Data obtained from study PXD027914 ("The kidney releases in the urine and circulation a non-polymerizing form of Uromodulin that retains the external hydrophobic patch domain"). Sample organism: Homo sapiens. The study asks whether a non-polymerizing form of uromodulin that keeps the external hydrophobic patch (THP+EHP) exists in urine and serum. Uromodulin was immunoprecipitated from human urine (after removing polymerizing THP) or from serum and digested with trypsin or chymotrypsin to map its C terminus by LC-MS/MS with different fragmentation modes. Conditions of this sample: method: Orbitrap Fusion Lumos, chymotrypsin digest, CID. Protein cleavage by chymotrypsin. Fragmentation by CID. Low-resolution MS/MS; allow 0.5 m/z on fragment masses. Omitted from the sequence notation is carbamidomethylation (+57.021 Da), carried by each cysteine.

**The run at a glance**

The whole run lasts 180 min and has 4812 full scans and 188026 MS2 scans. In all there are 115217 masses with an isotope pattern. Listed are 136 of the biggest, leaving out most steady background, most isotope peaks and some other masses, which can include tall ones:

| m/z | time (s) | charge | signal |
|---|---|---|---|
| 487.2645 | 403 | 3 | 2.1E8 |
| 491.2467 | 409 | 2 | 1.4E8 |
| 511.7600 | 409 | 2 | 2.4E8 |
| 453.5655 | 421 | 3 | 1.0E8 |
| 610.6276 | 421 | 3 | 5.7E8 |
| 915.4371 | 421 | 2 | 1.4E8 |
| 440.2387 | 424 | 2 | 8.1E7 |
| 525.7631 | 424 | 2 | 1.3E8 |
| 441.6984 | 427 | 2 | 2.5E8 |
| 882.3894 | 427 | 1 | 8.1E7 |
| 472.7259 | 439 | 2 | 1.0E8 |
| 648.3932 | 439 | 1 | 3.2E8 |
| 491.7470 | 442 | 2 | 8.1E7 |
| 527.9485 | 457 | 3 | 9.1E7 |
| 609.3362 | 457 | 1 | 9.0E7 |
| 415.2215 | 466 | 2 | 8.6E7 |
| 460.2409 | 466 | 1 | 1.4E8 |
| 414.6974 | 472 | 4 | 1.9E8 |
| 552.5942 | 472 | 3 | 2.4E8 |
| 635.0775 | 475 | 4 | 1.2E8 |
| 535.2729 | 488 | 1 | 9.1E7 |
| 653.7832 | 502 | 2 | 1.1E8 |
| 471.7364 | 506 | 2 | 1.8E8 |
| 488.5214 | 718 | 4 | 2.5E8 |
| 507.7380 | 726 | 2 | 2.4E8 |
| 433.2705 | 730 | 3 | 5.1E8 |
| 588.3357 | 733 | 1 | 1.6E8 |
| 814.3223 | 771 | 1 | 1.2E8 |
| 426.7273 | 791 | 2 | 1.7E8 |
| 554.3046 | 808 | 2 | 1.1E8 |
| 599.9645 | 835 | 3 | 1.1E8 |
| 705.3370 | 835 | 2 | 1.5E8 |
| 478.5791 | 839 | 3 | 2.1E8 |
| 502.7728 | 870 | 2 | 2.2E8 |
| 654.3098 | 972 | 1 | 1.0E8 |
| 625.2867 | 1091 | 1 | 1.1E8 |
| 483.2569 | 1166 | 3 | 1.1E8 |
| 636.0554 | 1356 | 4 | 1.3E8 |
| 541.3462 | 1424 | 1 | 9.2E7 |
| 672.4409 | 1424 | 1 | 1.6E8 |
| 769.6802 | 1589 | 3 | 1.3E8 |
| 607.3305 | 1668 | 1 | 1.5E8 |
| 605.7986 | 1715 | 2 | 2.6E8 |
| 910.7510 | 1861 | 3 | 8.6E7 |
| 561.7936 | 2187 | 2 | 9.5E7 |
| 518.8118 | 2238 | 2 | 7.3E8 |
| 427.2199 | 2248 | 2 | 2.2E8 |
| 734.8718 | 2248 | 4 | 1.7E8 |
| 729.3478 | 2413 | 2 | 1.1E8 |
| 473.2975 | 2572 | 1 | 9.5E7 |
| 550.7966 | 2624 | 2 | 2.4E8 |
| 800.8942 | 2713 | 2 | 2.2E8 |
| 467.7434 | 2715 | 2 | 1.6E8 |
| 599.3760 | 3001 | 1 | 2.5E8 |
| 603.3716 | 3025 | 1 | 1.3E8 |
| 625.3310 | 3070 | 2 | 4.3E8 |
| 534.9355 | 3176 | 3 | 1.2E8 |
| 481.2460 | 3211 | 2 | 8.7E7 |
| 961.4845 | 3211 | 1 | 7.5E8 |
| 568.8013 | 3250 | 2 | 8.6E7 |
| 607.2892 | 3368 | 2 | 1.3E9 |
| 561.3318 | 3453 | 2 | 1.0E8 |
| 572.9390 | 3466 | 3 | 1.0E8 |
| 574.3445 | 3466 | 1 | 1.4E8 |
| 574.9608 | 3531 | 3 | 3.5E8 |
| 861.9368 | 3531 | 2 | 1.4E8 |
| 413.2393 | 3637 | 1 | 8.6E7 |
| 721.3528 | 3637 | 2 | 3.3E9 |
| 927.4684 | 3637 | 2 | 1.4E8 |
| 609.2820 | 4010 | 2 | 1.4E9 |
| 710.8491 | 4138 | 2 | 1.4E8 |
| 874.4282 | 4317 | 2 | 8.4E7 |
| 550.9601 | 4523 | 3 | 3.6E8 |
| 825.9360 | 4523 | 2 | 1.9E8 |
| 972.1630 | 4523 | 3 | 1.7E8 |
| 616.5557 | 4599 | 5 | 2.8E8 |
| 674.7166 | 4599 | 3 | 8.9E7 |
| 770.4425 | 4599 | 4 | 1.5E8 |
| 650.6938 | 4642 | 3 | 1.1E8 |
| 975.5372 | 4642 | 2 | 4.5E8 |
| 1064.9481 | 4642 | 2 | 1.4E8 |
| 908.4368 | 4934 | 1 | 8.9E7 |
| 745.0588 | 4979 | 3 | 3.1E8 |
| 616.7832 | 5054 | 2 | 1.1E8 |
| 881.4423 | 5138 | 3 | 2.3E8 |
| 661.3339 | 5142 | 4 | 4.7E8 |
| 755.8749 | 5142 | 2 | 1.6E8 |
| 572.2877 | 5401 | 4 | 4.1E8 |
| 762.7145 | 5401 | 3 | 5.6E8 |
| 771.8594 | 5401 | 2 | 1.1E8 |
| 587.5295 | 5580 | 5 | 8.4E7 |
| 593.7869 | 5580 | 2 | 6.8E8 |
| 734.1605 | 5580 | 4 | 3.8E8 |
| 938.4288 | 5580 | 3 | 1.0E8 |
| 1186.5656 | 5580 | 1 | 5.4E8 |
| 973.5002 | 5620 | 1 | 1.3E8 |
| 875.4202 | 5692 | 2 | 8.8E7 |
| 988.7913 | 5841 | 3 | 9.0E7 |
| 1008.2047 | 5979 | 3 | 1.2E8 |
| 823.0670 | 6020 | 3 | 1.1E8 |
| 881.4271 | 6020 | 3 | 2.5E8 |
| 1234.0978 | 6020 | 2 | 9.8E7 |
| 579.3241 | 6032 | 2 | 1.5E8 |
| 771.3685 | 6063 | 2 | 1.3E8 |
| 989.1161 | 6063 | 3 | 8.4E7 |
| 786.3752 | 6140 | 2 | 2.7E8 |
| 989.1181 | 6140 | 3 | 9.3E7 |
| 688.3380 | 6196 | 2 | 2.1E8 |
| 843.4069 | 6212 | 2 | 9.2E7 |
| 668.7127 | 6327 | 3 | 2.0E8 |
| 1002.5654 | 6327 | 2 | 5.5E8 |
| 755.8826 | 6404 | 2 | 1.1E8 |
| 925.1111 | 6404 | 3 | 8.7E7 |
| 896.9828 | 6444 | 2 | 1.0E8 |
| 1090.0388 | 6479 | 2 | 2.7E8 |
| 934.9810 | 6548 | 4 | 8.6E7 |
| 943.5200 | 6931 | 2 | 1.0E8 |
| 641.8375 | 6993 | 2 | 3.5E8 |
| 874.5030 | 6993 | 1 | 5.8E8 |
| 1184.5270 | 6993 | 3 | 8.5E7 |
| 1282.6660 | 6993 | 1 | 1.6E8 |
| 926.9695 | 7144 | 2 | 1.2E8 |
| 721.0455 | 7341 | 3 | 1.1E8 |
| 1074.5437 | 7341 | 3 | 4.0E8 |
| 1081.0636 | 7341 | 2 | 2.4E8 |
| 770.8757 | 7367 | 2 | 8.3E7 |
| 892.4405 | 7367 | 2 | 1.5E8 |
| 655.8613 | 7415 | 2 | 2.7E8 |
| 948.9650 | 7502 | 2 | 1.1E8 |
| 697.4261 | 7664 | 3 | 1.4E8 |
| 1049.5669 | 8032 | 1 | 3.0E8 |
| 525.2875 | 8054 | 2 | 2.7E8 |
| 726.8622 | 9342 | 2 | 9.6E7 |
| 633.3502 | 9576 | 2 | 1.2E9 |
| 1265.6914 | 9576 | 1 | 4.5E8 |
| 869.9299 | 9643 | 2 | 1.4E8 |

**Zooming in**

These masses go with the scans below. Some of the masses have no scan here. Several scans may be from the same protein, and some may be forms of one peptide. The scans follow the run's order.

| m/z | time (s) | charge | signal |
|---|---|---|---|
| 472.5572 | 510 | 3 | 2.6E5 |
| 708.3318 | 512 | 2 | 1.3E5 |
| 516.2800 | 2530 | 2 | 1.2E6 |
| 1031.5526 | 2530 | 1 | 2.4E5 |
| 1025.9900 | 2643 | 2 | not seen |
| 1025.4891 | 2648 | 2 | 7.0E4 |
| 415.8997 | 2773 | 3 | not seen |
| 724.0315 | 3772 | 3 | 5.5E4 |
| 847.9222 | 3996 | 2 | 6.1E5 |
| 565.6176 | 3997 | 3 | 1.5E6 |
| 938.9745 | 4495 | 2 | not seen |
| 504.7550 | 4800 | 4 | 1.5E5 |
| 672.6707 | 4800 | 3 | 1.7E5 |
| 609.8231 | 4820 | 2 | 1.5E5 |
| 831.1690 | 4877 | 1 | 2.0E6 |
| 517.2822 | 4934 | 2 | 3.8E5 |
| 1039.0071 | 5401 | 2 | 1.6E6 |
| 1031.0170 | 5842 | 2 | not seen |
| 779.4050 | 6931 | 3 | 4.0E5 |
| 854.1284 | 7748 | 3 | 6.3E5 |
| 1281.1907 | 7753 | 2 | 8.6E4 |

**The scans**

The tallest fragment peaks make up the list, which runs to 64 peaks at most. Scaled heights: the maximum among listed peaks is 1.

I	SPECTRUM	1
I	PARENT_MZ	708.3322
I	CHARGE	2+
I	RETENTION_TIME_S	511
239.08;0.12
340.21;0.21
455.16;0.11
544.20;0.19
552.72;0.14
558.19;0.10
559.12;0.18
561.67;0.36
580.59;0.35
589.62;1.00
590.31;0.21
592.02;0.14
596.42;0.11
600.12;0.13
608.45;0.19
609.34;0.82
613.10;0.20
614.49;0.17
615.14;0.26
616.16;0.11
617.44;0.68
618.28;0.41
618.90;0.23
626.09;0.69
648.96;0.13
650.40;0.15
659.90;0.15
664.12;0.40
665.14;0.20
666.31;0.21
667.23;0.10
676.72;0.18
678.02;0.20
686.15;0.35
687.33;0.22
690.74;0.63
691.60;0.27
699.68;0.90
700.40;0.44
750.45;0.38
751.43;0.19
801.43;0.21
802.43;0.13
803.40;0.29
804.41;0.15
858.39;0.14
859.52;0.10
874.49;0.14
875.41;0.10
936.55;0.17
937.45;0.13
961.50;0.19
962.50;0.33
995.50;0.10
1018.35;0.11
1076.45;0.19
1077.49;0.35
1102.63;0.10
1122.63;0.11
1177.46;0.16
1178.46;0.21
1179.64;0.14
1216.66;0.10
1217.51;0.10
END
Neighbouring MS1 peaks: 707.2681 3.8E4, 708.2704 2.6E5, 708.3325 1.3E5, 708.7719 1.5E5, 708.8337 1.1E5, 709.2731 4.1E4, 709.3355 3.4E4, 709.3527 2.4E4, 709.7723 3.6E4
Peptide: KADVQAHGEGQEF, probability 0.99
Protein: Inter-alpha-trypsin inhibitor heavy chain H1 (ITIH1, P19827)
Interpreted peaks: 609.34 = y5, 666.31 = y6, 803.40 = y7, 874.49 = y8, 1216.66 = y11, 750.45 = b7, 936.55 = b9, 626.09 = b12++, 596.42 = b6-NH3, 699.68 = parent-H2O++, 667.23 = y6 isotope, 751.43 = b7 isotope, 804.41 = y7 isotope

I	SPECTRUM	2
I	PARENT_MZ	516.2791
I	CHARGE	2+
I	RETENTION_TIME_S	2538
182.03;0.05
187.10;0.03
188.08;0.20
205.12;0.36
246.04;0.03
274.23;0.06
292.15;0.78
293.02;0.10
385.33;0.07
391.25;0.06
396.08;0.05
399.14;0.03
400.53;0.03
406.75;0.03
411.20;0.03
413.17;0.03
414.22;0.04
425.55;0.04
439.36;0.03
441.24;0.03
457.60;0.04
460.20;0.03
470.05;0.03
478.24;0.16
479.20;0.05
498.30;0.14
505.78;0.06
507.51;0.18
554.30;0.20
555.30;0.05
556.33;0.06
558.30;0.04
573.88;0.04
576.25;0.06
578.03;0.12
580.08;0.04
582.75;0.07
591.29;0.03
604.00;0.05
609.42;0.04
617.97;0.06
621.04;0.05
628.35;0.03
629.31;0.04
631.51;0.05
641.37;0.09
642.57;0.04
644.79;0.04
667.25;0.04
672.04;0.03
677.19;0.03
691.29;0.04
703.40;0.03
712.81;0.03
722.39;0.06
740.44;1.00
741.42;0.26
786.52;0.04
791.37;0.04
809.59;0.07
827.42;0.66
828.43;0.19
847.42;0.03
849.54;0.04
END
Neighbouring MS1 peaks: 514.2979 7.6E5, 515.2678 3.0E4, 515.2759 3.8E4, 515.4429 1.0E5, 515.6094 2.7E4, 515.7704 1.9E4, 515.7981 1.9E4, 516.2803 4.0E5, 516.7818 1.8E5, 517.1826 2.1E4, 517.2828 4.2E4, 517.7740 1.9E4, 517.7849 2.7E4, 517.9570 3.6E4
Peptide: SPKQISVSW, probability 0.99
Interpreted peaks: 205.12 = y1, 292.15 = y2, 391.25 = y3, 478.24 = y4, 591.29 = y5, 847.42 = y7, 441.24 = b4, 554.30 = b5, 641.37 = b6, 740.44 = b7, 827.42 = b8, 187.10 = y1-H2O, 188.08 = y1-NH3, 460.20 = y4-H2O, 722.39 = b7-H2O, 507.51 = parent-H2O++, 479.20 = y4 isotope, 555.30 = b5 isotope, 741.42 = b7 isotope, 828.43 = b8 isotope

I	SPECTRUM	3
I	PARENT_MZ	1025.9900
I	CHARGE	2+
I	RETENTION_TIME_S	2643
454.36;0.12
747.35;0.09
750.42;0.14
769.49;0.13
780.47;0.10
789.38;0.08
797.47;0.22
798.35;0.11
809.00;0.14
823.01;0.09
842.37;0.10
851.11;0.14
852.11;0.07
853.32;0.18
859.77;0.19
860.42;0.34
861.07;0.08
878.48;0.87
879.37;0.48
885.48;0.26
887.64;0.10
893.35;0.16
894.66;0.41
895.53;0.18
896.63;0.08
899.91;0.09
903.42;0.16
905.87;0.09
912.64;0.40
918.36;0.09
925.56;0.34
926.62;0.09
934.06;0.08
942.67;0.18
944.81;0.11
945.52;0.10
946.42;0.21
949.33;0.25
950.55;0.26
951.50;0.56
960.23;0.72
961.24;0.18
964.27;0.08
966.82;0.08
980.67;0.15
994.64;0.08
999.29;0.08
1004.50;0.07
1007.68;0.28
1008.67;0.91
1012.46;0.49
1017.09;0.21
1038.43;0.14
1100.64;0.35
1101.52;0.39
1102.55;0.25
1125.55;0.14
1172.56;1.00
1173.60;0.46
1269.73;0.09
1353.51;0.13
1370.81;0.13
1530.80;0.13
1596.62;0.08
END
Peptide: RPTVSQQQSCPTCSTSLL isolated at M+1, probability 0.99
Protein: Inter-alpha-trypsin inhibitor heavy chain H1 (ITIH1, P19827)
Interpreted peaks: 878.48 = y8, 1038.43 = y9, 1125.55 = y10, 1596.62 = y14, 454.36 = b4, 797.47 = b7, 925.56 = b8, 1012.46 = b9, 1172.56 = b10, 1269.73 = b11, 1370.81 = b12, 1530.80 = b13, 903.42 = b16++, 960.23 = b17++, 780.47 = b7-NH3, 994.64 = b9-H2O, 769.49 = a7, 798.35 = b7 isotope, 879.37 = y8 isotope, 926.62 = b8 isotope, 1173.60 = b10 isotope

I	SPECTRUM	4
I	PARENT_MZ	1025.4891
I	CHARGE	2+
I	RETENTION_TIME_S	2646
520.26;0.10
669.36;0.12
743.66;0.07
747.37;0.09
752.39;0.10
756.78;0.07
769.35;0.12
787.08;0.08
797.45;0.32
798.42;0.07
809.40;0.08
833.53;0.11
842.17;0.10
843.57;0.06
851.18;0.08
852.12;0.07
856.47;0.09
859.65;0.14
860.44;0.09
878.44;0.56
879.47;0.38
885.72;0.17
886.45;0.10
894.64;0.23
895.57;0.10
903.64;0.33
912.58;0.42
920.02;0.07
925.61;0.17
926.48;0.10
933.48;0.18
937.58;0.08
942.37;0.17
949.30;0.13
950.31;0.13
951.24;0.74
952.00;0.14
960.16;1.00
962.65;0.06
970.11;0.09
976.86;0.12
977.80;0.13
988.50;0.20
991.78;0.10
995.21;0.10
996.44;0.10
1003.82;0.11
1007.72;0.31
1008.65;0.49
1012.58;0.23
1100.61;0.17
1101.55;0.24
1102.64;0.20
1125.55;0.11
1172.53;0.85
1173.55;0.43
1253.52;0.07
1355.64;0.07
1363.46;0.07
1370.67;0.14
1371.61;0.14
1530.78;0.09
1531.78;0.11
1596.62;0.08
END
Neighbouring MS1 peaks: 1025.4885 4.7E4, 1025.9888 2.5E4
Peptide: RPTVSQQQSCPTCSTSLL, probability 0.99
Protein: Inter-alpha-trypsin inhibitor heavy chain H1 (ITIH1, P19827)
Interpreted peaks: 520.26 = y5, 878.44 = y8, 1125.55 = y10, 1253.52 = y11, 1596.62 = y14, 669.36 = b6, 797.45 = b7, 925.61 = b8, 1012.58 = b9, 1172.53 = b10, 1370.67 = b12, 1530.78 = b13, 809.40 = b14++, 903.64 = b16++, 960.16 = b17++, 769.35 = a7, 798.42 = b7 isotope, 879.47 = y8 isotope, 926.48 = b8 isotope, 1173.55 = b10 isotope, 1371.61 = b12 isotope

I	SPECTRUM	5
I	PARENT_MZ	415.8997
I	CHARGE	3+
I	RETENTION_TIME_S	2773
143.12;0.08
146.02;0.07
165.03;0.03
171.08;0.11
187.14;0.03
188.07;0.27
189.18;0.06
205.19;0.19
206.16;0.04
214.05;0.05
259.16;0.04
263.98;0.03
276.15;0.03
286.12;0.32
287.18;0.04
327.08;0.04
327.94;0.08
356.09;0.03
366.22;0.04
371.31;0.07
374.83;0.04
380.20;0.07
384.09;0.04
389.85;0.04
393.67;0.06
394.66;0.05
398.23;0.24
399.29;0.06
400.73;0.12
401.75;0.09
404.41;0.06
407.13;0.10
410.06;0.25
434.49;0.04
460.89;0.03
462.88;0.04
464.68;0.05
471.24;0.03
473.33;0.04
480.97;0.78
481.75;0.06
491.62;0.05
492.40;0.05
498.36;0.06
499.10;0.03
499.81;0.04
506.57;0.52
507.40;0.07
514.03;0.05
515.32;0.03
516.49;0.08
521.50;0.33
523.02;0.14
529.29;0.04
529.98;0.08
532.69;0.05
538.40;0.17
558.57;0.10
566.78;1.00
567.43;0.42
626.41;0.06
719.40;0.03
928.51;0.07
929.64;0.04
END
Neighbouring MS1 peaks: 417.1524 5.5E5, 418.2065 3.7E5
Peptide: IGDIKDKVTAW, probability 0.99
Protein: Inter-alpha-trypsin inhibitor heavy chain H1 (ITIH1, P19827)
Interpreted peaks: 205.19 = y1, 276.15 = y2, 719.40 = y6, 480.97 = y8++, 538.40 = y9++, 566.78 = y10++, 171.08 = b2, 286.12 = b3, 521.50 = b10++, 143.12 = a2, 410.06 = parent-H2O+++

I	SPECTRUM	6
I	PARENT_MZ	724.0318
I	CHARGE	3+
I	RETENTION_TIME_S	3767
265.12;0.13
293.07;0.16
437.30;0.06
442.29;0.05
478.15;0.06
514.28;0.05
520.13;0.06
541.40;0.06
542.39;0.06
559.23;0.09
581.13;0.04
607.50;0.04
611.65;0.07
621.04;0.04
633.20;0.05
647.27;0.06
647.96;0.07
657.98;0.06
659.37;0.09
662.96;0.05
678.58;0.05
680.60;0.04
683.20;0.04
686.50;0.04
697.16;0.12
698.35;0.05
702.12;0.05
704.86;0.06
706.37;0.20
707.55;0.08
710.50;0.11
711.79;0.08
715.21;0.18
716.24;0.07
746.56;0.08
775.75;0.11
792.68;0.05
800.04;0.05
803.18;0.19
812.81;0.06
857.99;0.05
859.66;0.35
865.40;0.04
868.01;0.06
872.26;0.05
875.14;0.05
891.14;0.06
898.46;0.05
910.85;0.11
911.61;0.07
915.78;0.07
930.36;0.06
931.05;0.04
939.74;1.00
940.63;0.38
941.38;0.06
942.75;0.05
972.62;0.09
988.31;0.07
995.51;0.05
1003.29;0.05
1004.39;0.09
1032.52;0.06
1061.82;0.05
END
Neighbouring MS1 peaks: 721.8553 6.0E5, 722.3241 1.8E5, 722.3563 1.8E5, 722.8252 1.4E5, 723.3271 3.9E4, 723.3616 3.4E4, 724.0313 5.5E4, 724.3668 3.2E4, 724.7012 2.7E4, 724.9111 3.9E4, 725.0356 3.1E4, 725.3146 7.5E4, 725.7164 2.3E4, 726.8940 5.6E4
Peptide: YEGSEIVVAGRIADNKQSSF, probability 0.99
Protein: Inter-alpha-trypsin inhibitor heavy chain H1 (ITIH1, P19827)
Interpreted peaks: 710.50 = y6, 697.16 = y13++, 746.56 = y14++, 803.18 = y15++, 910.85 = y17++, 939.74 = y18++, 1004.39 = y19++, 293.07 = b2, 437.30 = b4, 265.12 = a2

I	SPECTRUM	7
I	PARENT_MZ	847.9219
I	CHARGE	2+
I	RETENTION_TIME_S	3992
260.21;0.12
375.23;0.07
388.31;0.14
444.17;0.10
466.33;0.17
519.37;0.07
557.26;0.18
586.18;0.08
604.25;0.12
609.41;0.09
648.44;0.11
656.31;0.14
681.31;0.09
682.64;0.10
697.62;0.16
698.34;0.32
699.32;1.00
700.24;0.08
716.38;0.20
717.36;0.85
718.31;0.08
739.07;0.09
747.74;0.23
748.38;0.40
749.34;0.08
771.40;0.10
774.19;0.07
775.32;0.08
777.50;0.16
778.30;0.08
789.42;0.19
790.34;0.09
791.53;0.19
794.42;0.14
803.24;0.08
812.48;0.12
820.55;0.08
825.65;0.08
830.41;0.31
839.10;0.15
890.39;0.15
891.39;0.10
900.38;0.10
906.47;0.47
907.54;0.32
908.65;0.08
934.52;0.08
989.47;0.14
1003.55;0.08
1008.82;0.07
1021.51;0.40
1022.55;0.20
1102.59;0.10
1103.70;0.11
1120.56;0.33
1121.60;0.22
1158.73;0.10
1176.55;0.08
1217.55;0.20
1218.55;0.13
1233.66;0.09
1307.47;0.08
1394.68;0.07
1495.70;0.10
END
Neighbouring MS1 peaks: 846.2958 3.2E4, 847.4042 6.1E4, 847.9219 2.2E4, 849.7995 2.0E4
Peptide: SITCLVDEEEMKKL, probability 0.99
Protein: Inter-alpha-trypsin inhibitor heavy chain H1 (ITIH1, P19827)
Interpreted peaks: 260.21 = y2, 388.31 = y3, 519.37 = y4, 648.44 = y5, 777.50 = y6, 906.47 = y7, 1021.51 = y8, 1120.56 = y9, 1233.66 = y10, 697.62 = y11++, 789.42 = b7, 1176.55 = b10, 1307.47 = b11, 1003.55 = y8-H2O, 1102.59 = y9-H2O, 739.07 = y12-H2O++, 444.17 = b4-H2O, 557.26 = b5-H2O, 656.31 = b6-H2O, 771.40 = b7-H2O, 900.38 = b8-H2O, 839.10 = parent-H2O++, 778.30 = y6 isotope, 790.34 = b7 isotope, 907.54 = y7 isotope, 1022.55 = y8 isotope, 1121.60 = y9 isotope

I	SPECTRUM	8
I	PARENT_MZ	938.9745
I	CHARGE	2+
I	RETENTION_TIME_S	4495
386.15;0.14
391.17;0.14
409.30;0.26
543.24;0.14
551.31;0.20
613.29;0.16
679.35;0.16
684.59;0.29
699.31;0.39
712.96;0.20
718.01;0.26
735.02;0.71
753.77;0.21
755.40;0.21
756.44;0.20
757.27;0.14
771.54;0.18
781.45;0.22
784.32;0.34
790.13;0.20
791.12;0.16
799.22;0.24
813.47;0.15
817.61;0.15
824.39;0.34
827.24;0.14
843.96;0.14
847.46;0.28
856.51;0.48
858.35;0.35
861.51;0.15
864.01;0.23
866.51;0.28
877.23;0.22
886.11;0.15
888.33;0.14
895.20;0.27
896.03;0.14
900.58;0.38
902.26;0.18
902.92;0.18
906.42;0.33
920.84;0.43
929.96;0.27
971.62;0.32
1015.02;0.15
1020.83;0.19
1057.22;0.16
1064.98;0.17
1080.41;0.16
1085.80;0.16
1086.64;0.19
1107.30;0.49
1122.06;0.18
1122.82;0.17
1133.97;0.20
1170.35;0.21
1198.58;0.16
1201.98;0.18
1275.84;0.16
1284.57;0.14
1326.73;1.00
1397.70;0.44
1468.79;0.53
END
Peptide: KGSLVQASEANLQAAQDF, probability 0.99
Protein: Inter-alpha-trypsin inhibitor heavy chain H1 (ITIH1, P19827)
Interpreted peaks: 409.30 = y3, 551.31 = y5, 679.35 = y6, 906.42 = y8, 386.15 = b4, 613.29 = b6, 684.59 = b7, 771.54 = b8, 900.58 = b9, 971.62 = b10, 1085.80 = b11, 1198.58 = b12, 1326.73 = b13, 1397.70 = b14, 1468.79 = b15, 735.02 = b15++, 799.22 = b16++, 856.51 = b17++, 391.17 = y3-H2O, 929.96 = parent-H2O++

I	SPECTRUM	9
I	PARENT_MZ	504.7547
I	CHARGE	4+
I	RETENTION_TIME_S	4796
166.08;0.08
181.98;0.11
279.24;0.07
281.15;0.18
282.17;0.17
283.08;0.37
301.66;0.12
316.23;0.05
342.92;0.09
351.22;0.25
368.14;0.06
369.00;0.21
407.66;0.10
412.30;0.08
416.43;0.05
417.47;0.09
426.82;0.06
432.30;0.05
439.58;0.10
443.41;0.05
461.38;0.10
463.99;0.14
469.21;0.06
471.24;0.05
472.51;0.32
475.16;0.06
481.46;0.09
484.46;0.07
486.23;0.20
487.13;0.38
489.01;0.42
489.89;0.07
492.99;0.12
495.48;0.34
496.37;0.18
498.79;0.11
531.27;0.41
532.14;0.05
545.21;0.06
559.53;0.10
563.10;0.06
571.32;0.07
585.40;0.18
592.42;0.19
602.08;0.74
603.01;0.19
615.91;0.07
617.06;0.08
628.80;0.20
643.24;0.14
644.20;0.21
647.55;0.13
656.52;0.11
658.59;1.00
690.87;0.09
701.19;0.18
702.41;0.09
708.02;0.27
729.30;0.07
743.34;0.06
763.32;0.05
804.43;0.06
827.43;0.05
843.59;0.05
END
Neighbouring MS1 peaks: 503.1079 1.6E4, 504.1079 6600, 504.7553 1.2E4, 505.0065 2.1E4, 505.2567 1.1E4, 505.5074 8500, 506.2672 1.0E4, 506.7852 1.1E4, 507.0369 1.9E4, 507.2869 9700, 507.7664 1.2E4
Peptide: DVSRDKICDLLVANNHF, probability 0.99
Protein: Inter-alpha-trypsin inhibitor heavy chain H1 (ITIH1, P19827)
Interpreted peaks: 166.08 = y1, 531.27 = y4, 602.08 = y5, 301.66 = y5++, 463.99 = y8++, 708.02 = b12++, 472.51 = b12+++, 743.34 = b13++, 351.22 = b6++ or y6++, 407.66 = b7++ or y7++, 658.59 = y11++ or b11++, 701.19 = y6 or b6, 532.14 = y4 isotope, 603.01 = y5 isotope

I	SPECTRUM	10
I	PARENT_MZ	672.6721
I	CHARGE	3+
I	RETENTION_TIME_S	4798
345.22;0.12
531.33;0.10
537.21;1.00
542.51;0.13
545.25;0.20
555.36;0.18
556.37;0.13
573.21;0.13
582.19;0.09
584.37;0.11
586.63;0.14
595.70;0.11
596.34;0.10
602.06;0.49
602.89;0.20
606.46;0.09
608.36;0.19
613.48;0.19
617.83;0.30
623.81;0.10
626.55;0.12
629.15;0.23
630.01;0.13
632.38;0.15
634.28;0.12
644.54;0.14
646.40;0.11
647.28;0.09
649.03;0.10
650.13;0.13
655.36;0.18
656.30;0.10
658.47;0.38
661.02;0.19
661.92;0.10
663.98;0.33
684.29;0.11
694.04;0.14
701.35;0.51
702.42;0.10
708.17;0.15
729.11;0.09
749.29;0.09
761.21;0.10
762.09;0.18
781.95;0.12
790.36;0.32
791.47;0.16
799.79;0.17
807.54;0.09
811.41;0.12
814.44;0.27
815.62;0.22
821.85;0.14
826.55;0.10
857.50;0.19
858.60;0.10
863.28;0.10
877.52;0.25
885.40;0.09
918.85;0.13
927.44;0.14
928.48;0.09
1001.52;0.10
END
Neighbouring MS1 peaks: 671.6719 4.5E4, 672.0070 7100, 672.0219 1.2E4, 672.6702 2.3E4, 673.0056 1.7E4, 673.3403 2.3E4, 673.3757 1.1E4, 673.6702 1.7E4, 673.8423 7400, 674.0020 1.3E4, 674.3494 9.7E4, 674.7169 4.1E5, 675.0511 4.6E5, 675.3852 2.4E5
Peptide: DVSRDKICDLLVANNHF, probability 0.99
Protein: Inter-alpha-trypsin inhibitor heavy chain H1 (ITIH1, P19827)
Interpreted peaks: 531.33 = y4, 927.44 = y8, 573.21 = b5, 857.50 = b15++, 545.25 = b9++ or a5, 602.06 = y10++ or b10++, 658.47 = y11++ or b11++, 684.29 = b6-NH3 or y6-NH3, 701.35 = y6 or b6, 814.44 = y7 or b7, 928.48 = y8 isotope

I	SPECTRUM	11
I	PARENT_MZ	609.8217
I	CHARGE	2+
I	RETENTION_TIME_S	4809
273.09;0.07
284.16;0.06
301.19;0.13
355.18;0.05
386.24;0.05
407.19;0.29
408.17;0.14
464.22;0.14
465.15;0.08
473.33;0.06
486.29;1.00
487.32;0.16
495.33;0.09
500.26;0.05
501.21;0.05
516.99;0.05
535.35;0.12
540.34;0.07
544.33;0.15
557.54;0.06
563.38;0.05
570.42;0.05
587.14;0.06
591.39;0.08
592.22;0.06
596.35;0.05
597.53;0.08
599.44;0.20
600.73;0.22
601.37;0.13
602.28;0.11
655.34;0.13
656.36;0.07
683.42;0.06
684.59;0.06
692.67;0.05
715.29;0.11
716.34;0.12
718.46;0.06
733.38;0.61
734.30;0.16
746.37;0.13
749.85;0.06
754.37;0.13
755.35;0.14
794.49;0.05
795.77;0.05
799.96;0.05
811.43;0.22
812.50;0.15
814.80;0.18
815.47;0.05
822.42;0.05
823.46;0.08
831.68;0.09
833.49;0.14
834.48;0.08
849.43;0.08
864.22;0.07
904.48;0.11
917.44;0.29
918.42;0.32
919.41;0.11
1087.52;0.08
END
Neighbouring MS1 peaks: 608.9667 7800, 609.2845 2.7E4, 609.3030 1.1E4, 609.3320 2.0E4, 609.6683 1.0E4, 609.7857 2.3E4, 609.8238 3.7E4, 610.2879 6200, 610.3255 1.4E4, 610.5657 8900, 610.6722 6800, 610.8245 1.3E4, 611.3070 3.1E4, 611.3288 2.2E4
Peptide: DAQASFLPKEL, probability 0.99
Protein: Inter-alpha-trypsin inhibitor heavy chain H1 (ITIH1, P19827)
Interpreted peaks: 486.29 = y4, 599.44 = y5, 746.37 = y6, 833.49 = y7, 904.48 = y8, 516.99 = y9++, 386.24 = b4, 473.33 = b5, 733.38 = b7, 1087.52 = b10, 815.47 = y7-H2O, 715.29 = b7-H2O, 716.34 = b7-NH3, 600.73 = parent-H2O++, 487.32 = y4 isotope, 734.30 = b7 isotope, 834.48 = y7 isotope

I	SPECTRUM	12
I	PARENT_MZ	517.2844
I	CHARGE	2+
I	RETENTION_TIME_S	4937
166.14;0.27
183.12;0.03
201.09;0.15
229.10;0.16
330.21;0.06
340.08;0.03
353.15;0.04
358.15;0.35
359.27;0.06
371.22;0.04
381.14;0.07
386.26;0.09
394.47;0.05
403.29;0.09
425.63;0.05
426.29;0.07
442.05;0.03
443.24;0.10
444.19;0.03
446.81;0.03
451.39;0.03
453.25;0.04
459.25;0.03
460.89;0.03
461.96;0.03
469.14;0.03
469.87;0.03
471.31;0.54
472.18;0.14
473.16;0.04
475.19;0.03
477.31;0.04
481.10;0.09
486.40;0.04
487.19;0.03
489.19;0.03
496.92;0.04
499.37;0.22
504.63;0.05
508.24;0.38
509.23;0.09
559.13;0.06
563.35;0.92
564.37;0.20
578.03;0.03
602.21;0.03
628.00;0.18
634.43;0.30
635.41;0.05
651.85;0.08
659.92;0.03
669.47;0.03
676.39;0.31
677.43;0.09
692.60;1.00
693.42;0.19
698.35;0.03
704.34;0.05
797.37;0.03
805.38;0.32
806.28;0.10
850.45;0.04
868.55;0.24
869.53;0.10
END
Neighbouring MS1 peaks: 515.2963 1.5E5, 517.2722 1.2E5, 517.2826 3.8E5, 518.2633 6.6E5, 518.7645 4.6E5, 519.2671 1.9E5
Peptide: DLEIPKTAF, probability 0.99
Protein: Inter-alpha-trypsin inhibitor heavy chain H1 (ITIH1, P19827)
Interpreted peaks: 166.14 = y1, 563.35 = y5, 676.39 = y6, 805.38 = y7, 403.29 = y7++, 229.10 = b2, 358.15 = b3, 471.31 = b4, 797.37 = b7, 868.55 = b8, 340.08 = b3-H2O, 453.25 = b4-H2O, 850.45 = b8-H2O, 201.09 = a2, 330.21 = a3, 443.24 = a4, 508.24 = parent-H2O++, 359.27 = b3 isotope, 472.18 = b4 isotope, 564.37 = y5 isotope, 677.43 = y6 isotope, 806.28 = y7 isotope, 869.53 = b8 isotope

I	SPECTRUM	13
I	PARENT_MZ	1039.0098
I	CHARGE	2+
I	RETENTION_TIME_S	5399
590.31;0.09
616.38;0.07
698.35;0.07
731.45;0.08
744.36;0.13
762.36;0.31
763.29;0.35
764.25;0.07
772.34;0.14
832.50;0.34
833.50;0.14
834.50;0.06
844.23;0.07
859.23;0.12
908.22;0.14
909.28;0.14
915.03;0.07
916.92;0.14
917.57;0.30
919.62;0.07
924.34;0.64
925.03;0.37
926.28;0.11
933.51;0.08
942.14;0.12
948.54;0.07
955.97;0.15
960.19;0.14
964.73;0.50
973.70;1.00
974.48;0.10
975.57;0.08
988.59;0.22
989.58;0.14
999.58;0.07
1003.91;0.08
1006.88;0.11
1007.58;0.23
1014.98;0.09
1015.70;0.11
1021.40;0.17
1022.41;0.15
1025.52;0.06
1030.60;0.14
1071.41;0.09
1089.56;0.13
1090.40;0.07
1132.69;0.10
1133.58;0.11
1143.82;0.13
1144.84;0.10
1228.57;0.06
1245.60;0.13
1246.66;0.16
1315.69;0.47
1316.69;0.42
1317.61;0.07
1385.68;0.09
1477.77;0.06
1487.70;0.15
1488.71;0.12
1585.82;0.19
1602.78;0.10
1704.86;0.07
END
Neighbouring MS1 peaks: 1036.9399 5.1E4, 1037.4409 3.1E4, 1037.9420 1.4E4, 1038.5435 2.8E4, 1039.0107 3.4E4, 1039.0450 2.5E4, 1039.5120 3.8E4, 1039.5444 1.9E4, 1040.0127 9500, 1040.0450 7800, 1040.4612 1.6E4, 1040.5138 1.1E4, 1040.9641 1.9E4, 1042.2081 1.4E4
Peptide: IM(ox)LTDGDPTEGVTDRSQIL, probability 0.99
Protein: Inter-alpha-trypsin inhibitor heavy chain H1 (ITIH1, P19827)
Interpreted peaks: 616.38 = y5, 731.45 = y6, 832.50 = y7, 988.59 = y9, 1315.69 = y12, 1487.70 = y14, 1602.78 = y15, 590.31 = b5, 762.36 = b7, 1089.56 = b10, 1245.60 = b12, 1704.86 = b16, 916.92 = b17++, 1585.82 = y15-NH3, 744.36 = b7-H2O, 1071.41 = b10-H2O, 1228.57 = b12-NH3, 973.70 = b18++ or y18-H2O++, 833.50 = y7 isotope, 989.58 = y9 isotope, 1090.40 = b10 isotope, 1316.69 = y12 isotope, 1488.71 = y14 isotope

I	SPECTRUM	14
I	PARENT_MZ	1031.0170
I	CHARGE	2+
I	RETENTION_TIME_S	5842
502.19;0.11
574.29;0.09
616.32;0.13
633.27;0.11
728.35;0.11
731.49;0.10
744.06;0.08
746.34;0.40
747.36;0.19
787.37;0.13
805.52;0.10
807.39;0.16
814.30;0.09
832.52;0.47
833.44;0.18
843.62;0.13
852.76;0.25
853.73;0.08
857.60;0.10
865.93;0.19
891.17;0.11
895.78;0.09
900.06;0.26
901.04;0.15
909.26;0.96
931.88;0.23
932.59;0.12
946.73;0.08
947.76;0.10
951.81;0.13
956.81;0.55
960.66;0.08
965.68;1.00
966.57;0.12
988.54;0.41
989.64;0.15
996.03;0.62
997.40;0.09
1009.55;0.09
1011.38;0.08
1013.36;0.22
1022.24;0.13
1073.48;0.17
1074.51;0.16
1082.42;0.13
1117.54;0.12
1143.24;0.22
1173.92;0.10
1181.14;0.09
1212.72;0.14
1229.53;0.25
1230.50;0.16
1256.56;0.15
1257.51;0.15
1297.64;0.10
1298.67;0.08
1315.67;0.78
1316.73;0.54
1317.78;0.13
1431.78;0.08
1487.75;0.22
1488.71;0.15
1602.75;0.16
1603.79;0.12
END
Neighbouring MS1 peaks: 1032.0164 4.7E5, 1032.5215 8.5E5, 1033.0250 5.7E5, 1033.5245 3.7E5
Compared with scan 13, this peptide measures about 15.99 Da lighter. Recurring here: that scan's y5, y6, y7, y9, y12, y14 and y15. Moved by the same mass: that scan's b5 to 574.29, b7 to 746.34, b10 to 1073.48, b12 to 1229.53.
Peptide: IMLTDGDPTEGVTDRSQIL, probability 0.99
Protein: Inter-alpha-trypsin inhibitor heavy chain H1 (ITIH1, P19827)
Interpreted peaks: 616.32 = y5, 731.49 = y6, 832.52 = y7, 988.54 = y9, 1117.54 = y10, 1315.67 = y12, 1487.75 = y14, 1602.75 = y15, 574.29 = b5, 746.34 = b7, 1073.48 = b10, 1229.53 = b12, 1297.64 = y12-H2O, 728.35 = b7-H2O, 909.26 = y17++ or b17++, 965.68 = b18++ or y18-H2O++, 1022.24 = parent-H2O++, 747.36 = b7 isotope, 833.44 = y7 isotope, 989.64 = y9 isotope, 1230.50 = b12 isotope, 1316.73 = y12 isotope, 1488.71 = y14 isotope, 1603.79 = y15 isotope

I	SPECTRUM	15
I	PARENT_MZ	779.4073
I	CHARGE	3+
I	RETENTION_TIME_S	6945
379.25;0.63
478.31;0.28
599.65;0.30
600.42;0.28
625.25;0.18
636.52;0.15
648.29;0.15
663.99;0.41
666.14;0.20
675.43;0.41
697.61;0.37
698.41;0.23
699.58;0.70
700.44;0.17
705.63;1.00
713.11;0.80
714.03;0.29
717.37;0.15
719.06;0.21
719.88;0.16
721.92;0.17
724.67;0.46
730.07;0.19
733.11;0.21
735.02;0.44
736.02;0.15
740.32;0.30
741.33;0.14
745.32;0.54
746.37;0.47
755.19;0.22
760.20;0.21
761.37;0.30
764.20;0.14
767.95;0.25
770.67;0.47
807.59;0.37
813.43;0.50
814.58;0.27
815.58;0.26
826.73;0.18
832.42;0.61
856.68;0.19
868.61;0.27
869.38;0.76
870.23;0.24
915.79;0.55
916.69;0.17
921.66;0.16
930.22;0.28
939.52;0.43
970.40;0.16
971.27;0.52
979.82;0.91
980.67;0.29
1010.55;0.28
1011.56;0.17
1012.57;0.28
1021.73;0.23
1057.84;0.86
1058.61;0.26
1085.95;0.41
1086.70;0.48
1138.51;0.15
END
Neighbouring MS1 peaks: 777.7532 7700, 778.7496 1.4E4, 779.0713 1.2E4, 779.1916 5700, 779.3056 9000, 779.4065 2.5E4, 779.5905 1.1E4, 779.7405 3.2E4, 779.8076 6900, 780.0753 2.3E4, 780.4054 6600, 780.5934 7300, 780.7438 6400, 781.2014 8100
Relative to scan 8, this peptide measures about 459.27 Da heavier. The peaks in common include scan 8's b15++ and b17++. Moved by the same mass: scan 8's y3 to 868.61 (y7 here), y5 to 1010.55 (y9 here), y6 to 1138.51 (y10 here).
Peptide: KGSLVQASEANLQAAQDFVRGF, probability 0.99
Protein: Inter-alpha-trypsin inhibitor heavy chain H1 (ITIH1, P19827)
Interpreted peaks: 379.25 = y3, 478.31 = y4, 625.25 = y5, 740.32 = y6, 868.61 = y7, 939.52 = y8, 1010.55 = y9, 1138.51 = y10, 719.06 = y13++, 663.99 = b13++, 699.58 = b14++, 735.02 = b15++, 856.68 = b17++, 930.22 = b18++, 979.82 = b19++, 1057.84 = b20++, 705.63 = b20+++, 1085.95 = b21++, 724.67 = b21+++, 741.33 = y6 isotope, 1011.56 = y9 isotope

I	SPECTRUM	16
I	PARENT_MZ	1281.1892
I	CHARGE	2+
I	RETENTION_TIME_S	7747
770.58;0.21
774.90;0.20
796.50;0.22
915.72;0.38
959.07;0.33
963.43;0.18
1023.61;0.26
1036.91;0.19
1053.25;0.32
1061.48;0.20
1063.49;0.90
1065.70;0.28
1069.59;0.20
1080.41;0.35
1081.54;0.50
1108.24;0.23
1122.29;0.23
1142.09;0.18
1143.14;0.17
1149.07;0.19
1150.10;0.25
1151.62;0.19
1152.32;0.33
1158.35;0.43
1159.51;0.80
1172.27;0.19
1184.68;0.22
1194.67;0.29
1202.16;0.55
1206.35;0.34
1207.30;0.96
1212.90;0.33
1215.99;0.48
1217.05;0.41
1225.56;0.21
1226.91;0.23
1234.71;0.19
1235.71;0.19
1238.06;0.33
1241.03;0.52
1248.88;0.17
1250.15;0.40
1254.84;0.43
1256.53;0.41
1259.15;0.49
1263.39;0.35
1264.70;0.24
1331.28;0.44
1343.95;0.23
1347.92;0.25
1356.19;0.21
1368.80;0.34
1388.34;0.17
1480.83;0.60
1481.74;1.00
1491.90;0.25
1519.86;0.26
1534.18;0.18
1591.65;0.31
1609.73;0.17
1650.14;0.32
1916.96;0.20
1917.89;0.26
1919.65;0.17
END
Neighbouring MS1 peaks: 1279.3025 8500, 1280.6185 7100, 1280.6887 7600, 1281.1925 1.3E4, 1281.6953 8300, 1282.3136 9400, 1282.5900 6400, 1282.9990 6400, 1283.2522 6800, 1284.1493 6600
Peptide: unidentified

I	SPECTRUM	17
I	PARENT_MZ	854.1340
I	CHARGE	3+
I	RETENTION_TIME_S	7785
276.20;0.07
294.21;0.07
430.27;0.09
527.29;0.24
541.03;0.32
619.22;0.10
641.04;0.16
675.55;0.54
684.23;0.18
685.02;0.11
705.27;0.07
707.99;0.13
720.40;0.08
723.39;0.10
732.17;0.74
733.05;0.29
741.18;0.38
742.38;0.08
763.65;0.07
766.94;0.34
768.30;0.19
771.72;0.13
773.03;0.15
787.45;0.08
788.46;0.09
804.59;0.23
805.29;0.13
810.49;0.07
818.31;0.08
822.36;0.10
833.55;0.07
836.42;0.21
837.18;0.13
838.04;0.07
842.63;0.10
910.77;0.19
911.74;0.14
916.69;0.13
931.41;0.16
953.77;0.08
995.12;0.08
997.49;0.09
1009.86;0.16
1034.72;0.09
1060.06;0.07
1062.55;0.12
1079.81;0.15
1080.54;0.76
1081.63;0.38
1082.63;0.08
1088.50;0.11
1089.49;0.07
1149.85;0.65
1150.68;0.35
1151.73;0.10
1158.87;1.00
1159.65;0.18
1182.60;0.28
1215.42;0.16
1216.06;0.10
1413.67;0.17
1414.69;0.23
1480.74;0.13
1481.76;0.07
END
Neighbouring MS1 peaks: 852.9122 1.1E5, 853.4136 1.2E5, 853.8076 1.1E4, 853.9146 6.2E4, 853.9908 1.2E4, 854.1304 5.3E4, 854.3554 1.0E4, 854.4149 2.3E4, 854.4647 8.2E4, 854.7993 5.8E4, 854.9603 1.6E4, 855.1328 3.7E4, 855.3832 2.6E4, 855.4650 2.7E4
Peptide: RGIEILNQVQESLPELSNHASIL, probability 0.90
Protein: Inter-alpha-trypsin inhibitor heavy chain H1 (ITIH1, P19827)
Interpreted peaks: 1080.54 = y10, 541.03 = y10++, 705.27 = y13++, 684.23 = b12++, 1480.74 = b13, 910.77 = b16++, 1079.81 = b19++, 720.40 = b19+++, 1158.87 = b21++, 773.03 = b21+++, 1215.42 = b22++, 723.39 = y7-H2O, 836.42 = y8-H2O, 1062.55 = y10-H2O, 675.55 = b12-H2O++, 732.17 = b13-H2O++, 1149.85 = b21-H2O++, 641.04 = y12++ or b11++, 741.18 = b13++ or y7, 1081.63 = y10 isotope, 1481.76 = b13 isotope

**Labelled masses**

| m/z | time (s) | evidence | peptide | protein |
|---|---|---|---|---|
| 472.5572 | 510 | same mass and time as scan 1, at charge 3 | KADVQAHGEGQEF | ITIH1 |
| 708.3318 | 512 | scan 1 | KADVQAHGEGQEF | ITIH1 |
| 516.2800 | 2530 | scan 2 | SPKQISVSW | - |
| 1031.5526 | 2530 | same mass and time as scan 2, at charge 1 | SPKQISVSW | - |
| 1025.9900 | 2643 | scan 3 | RPTVSQQQSCPTCSTSLL isolated at M+1 | ITIH1 |
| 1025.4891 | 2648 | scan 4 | RPTVSQQQSCPTCSTSLL | ITIH1 |
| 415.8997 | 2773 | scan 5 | IGDIKDKVTAW | ITIH1 |
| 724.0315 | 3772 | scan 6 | YEGSEIVVAGRIADNKQSSF | ITIH1 |
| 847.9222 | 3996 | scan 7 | SITCLVDEEEMKKL | ITIH1 |
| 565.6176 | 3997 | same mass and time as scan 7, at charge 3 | SITCLVDEEEMKKL | ITIH1 |
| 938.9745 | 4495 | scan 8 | KGSLVQASEANLQAAQDF | ITIH1 |
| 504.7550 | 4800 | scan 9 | DVSRDKICDLLVANNHF | ITIH1 |
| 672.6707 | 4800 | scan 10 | DVSRDKICDLLVANNHF | ITIH1 |
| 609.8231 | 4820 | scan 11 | DAQASFLPKEL | ITIH1 |
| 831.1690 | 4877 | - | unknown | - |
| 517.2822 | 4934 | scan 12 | DLEIPKTAF | ITIH1 |
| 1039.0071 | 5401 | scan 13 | IM(ox)LTDGDPTEGVTDRSQIL | ITIH1 |
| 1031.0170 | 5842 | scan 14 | IMLTDGDPTEGVTDRSQIL | ITIH1 |
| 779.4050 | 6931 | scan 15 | KGSLVQASEANLQAAQDFVRGF | ITIH1 |
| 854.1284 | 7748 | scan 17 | RGIEILNQVQESLPELSNHASIL | ITIH1 |
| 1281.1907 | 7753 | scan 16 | unknown | - |

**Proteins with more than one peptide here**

- Scans 1, 3, 4, 5, 6, 7, 8, 9, 10, 11, 12, 13, 14, 15 and 17: 12 peptides of Inter-alpha-trypsin inhibitor heavy chain H1 (ITIH1, P19827). These scans cover residues 88-96, 110-120, 206-216, 235-252, 261-277, 341-362, 376-417 and 504-550 of its 911 residues.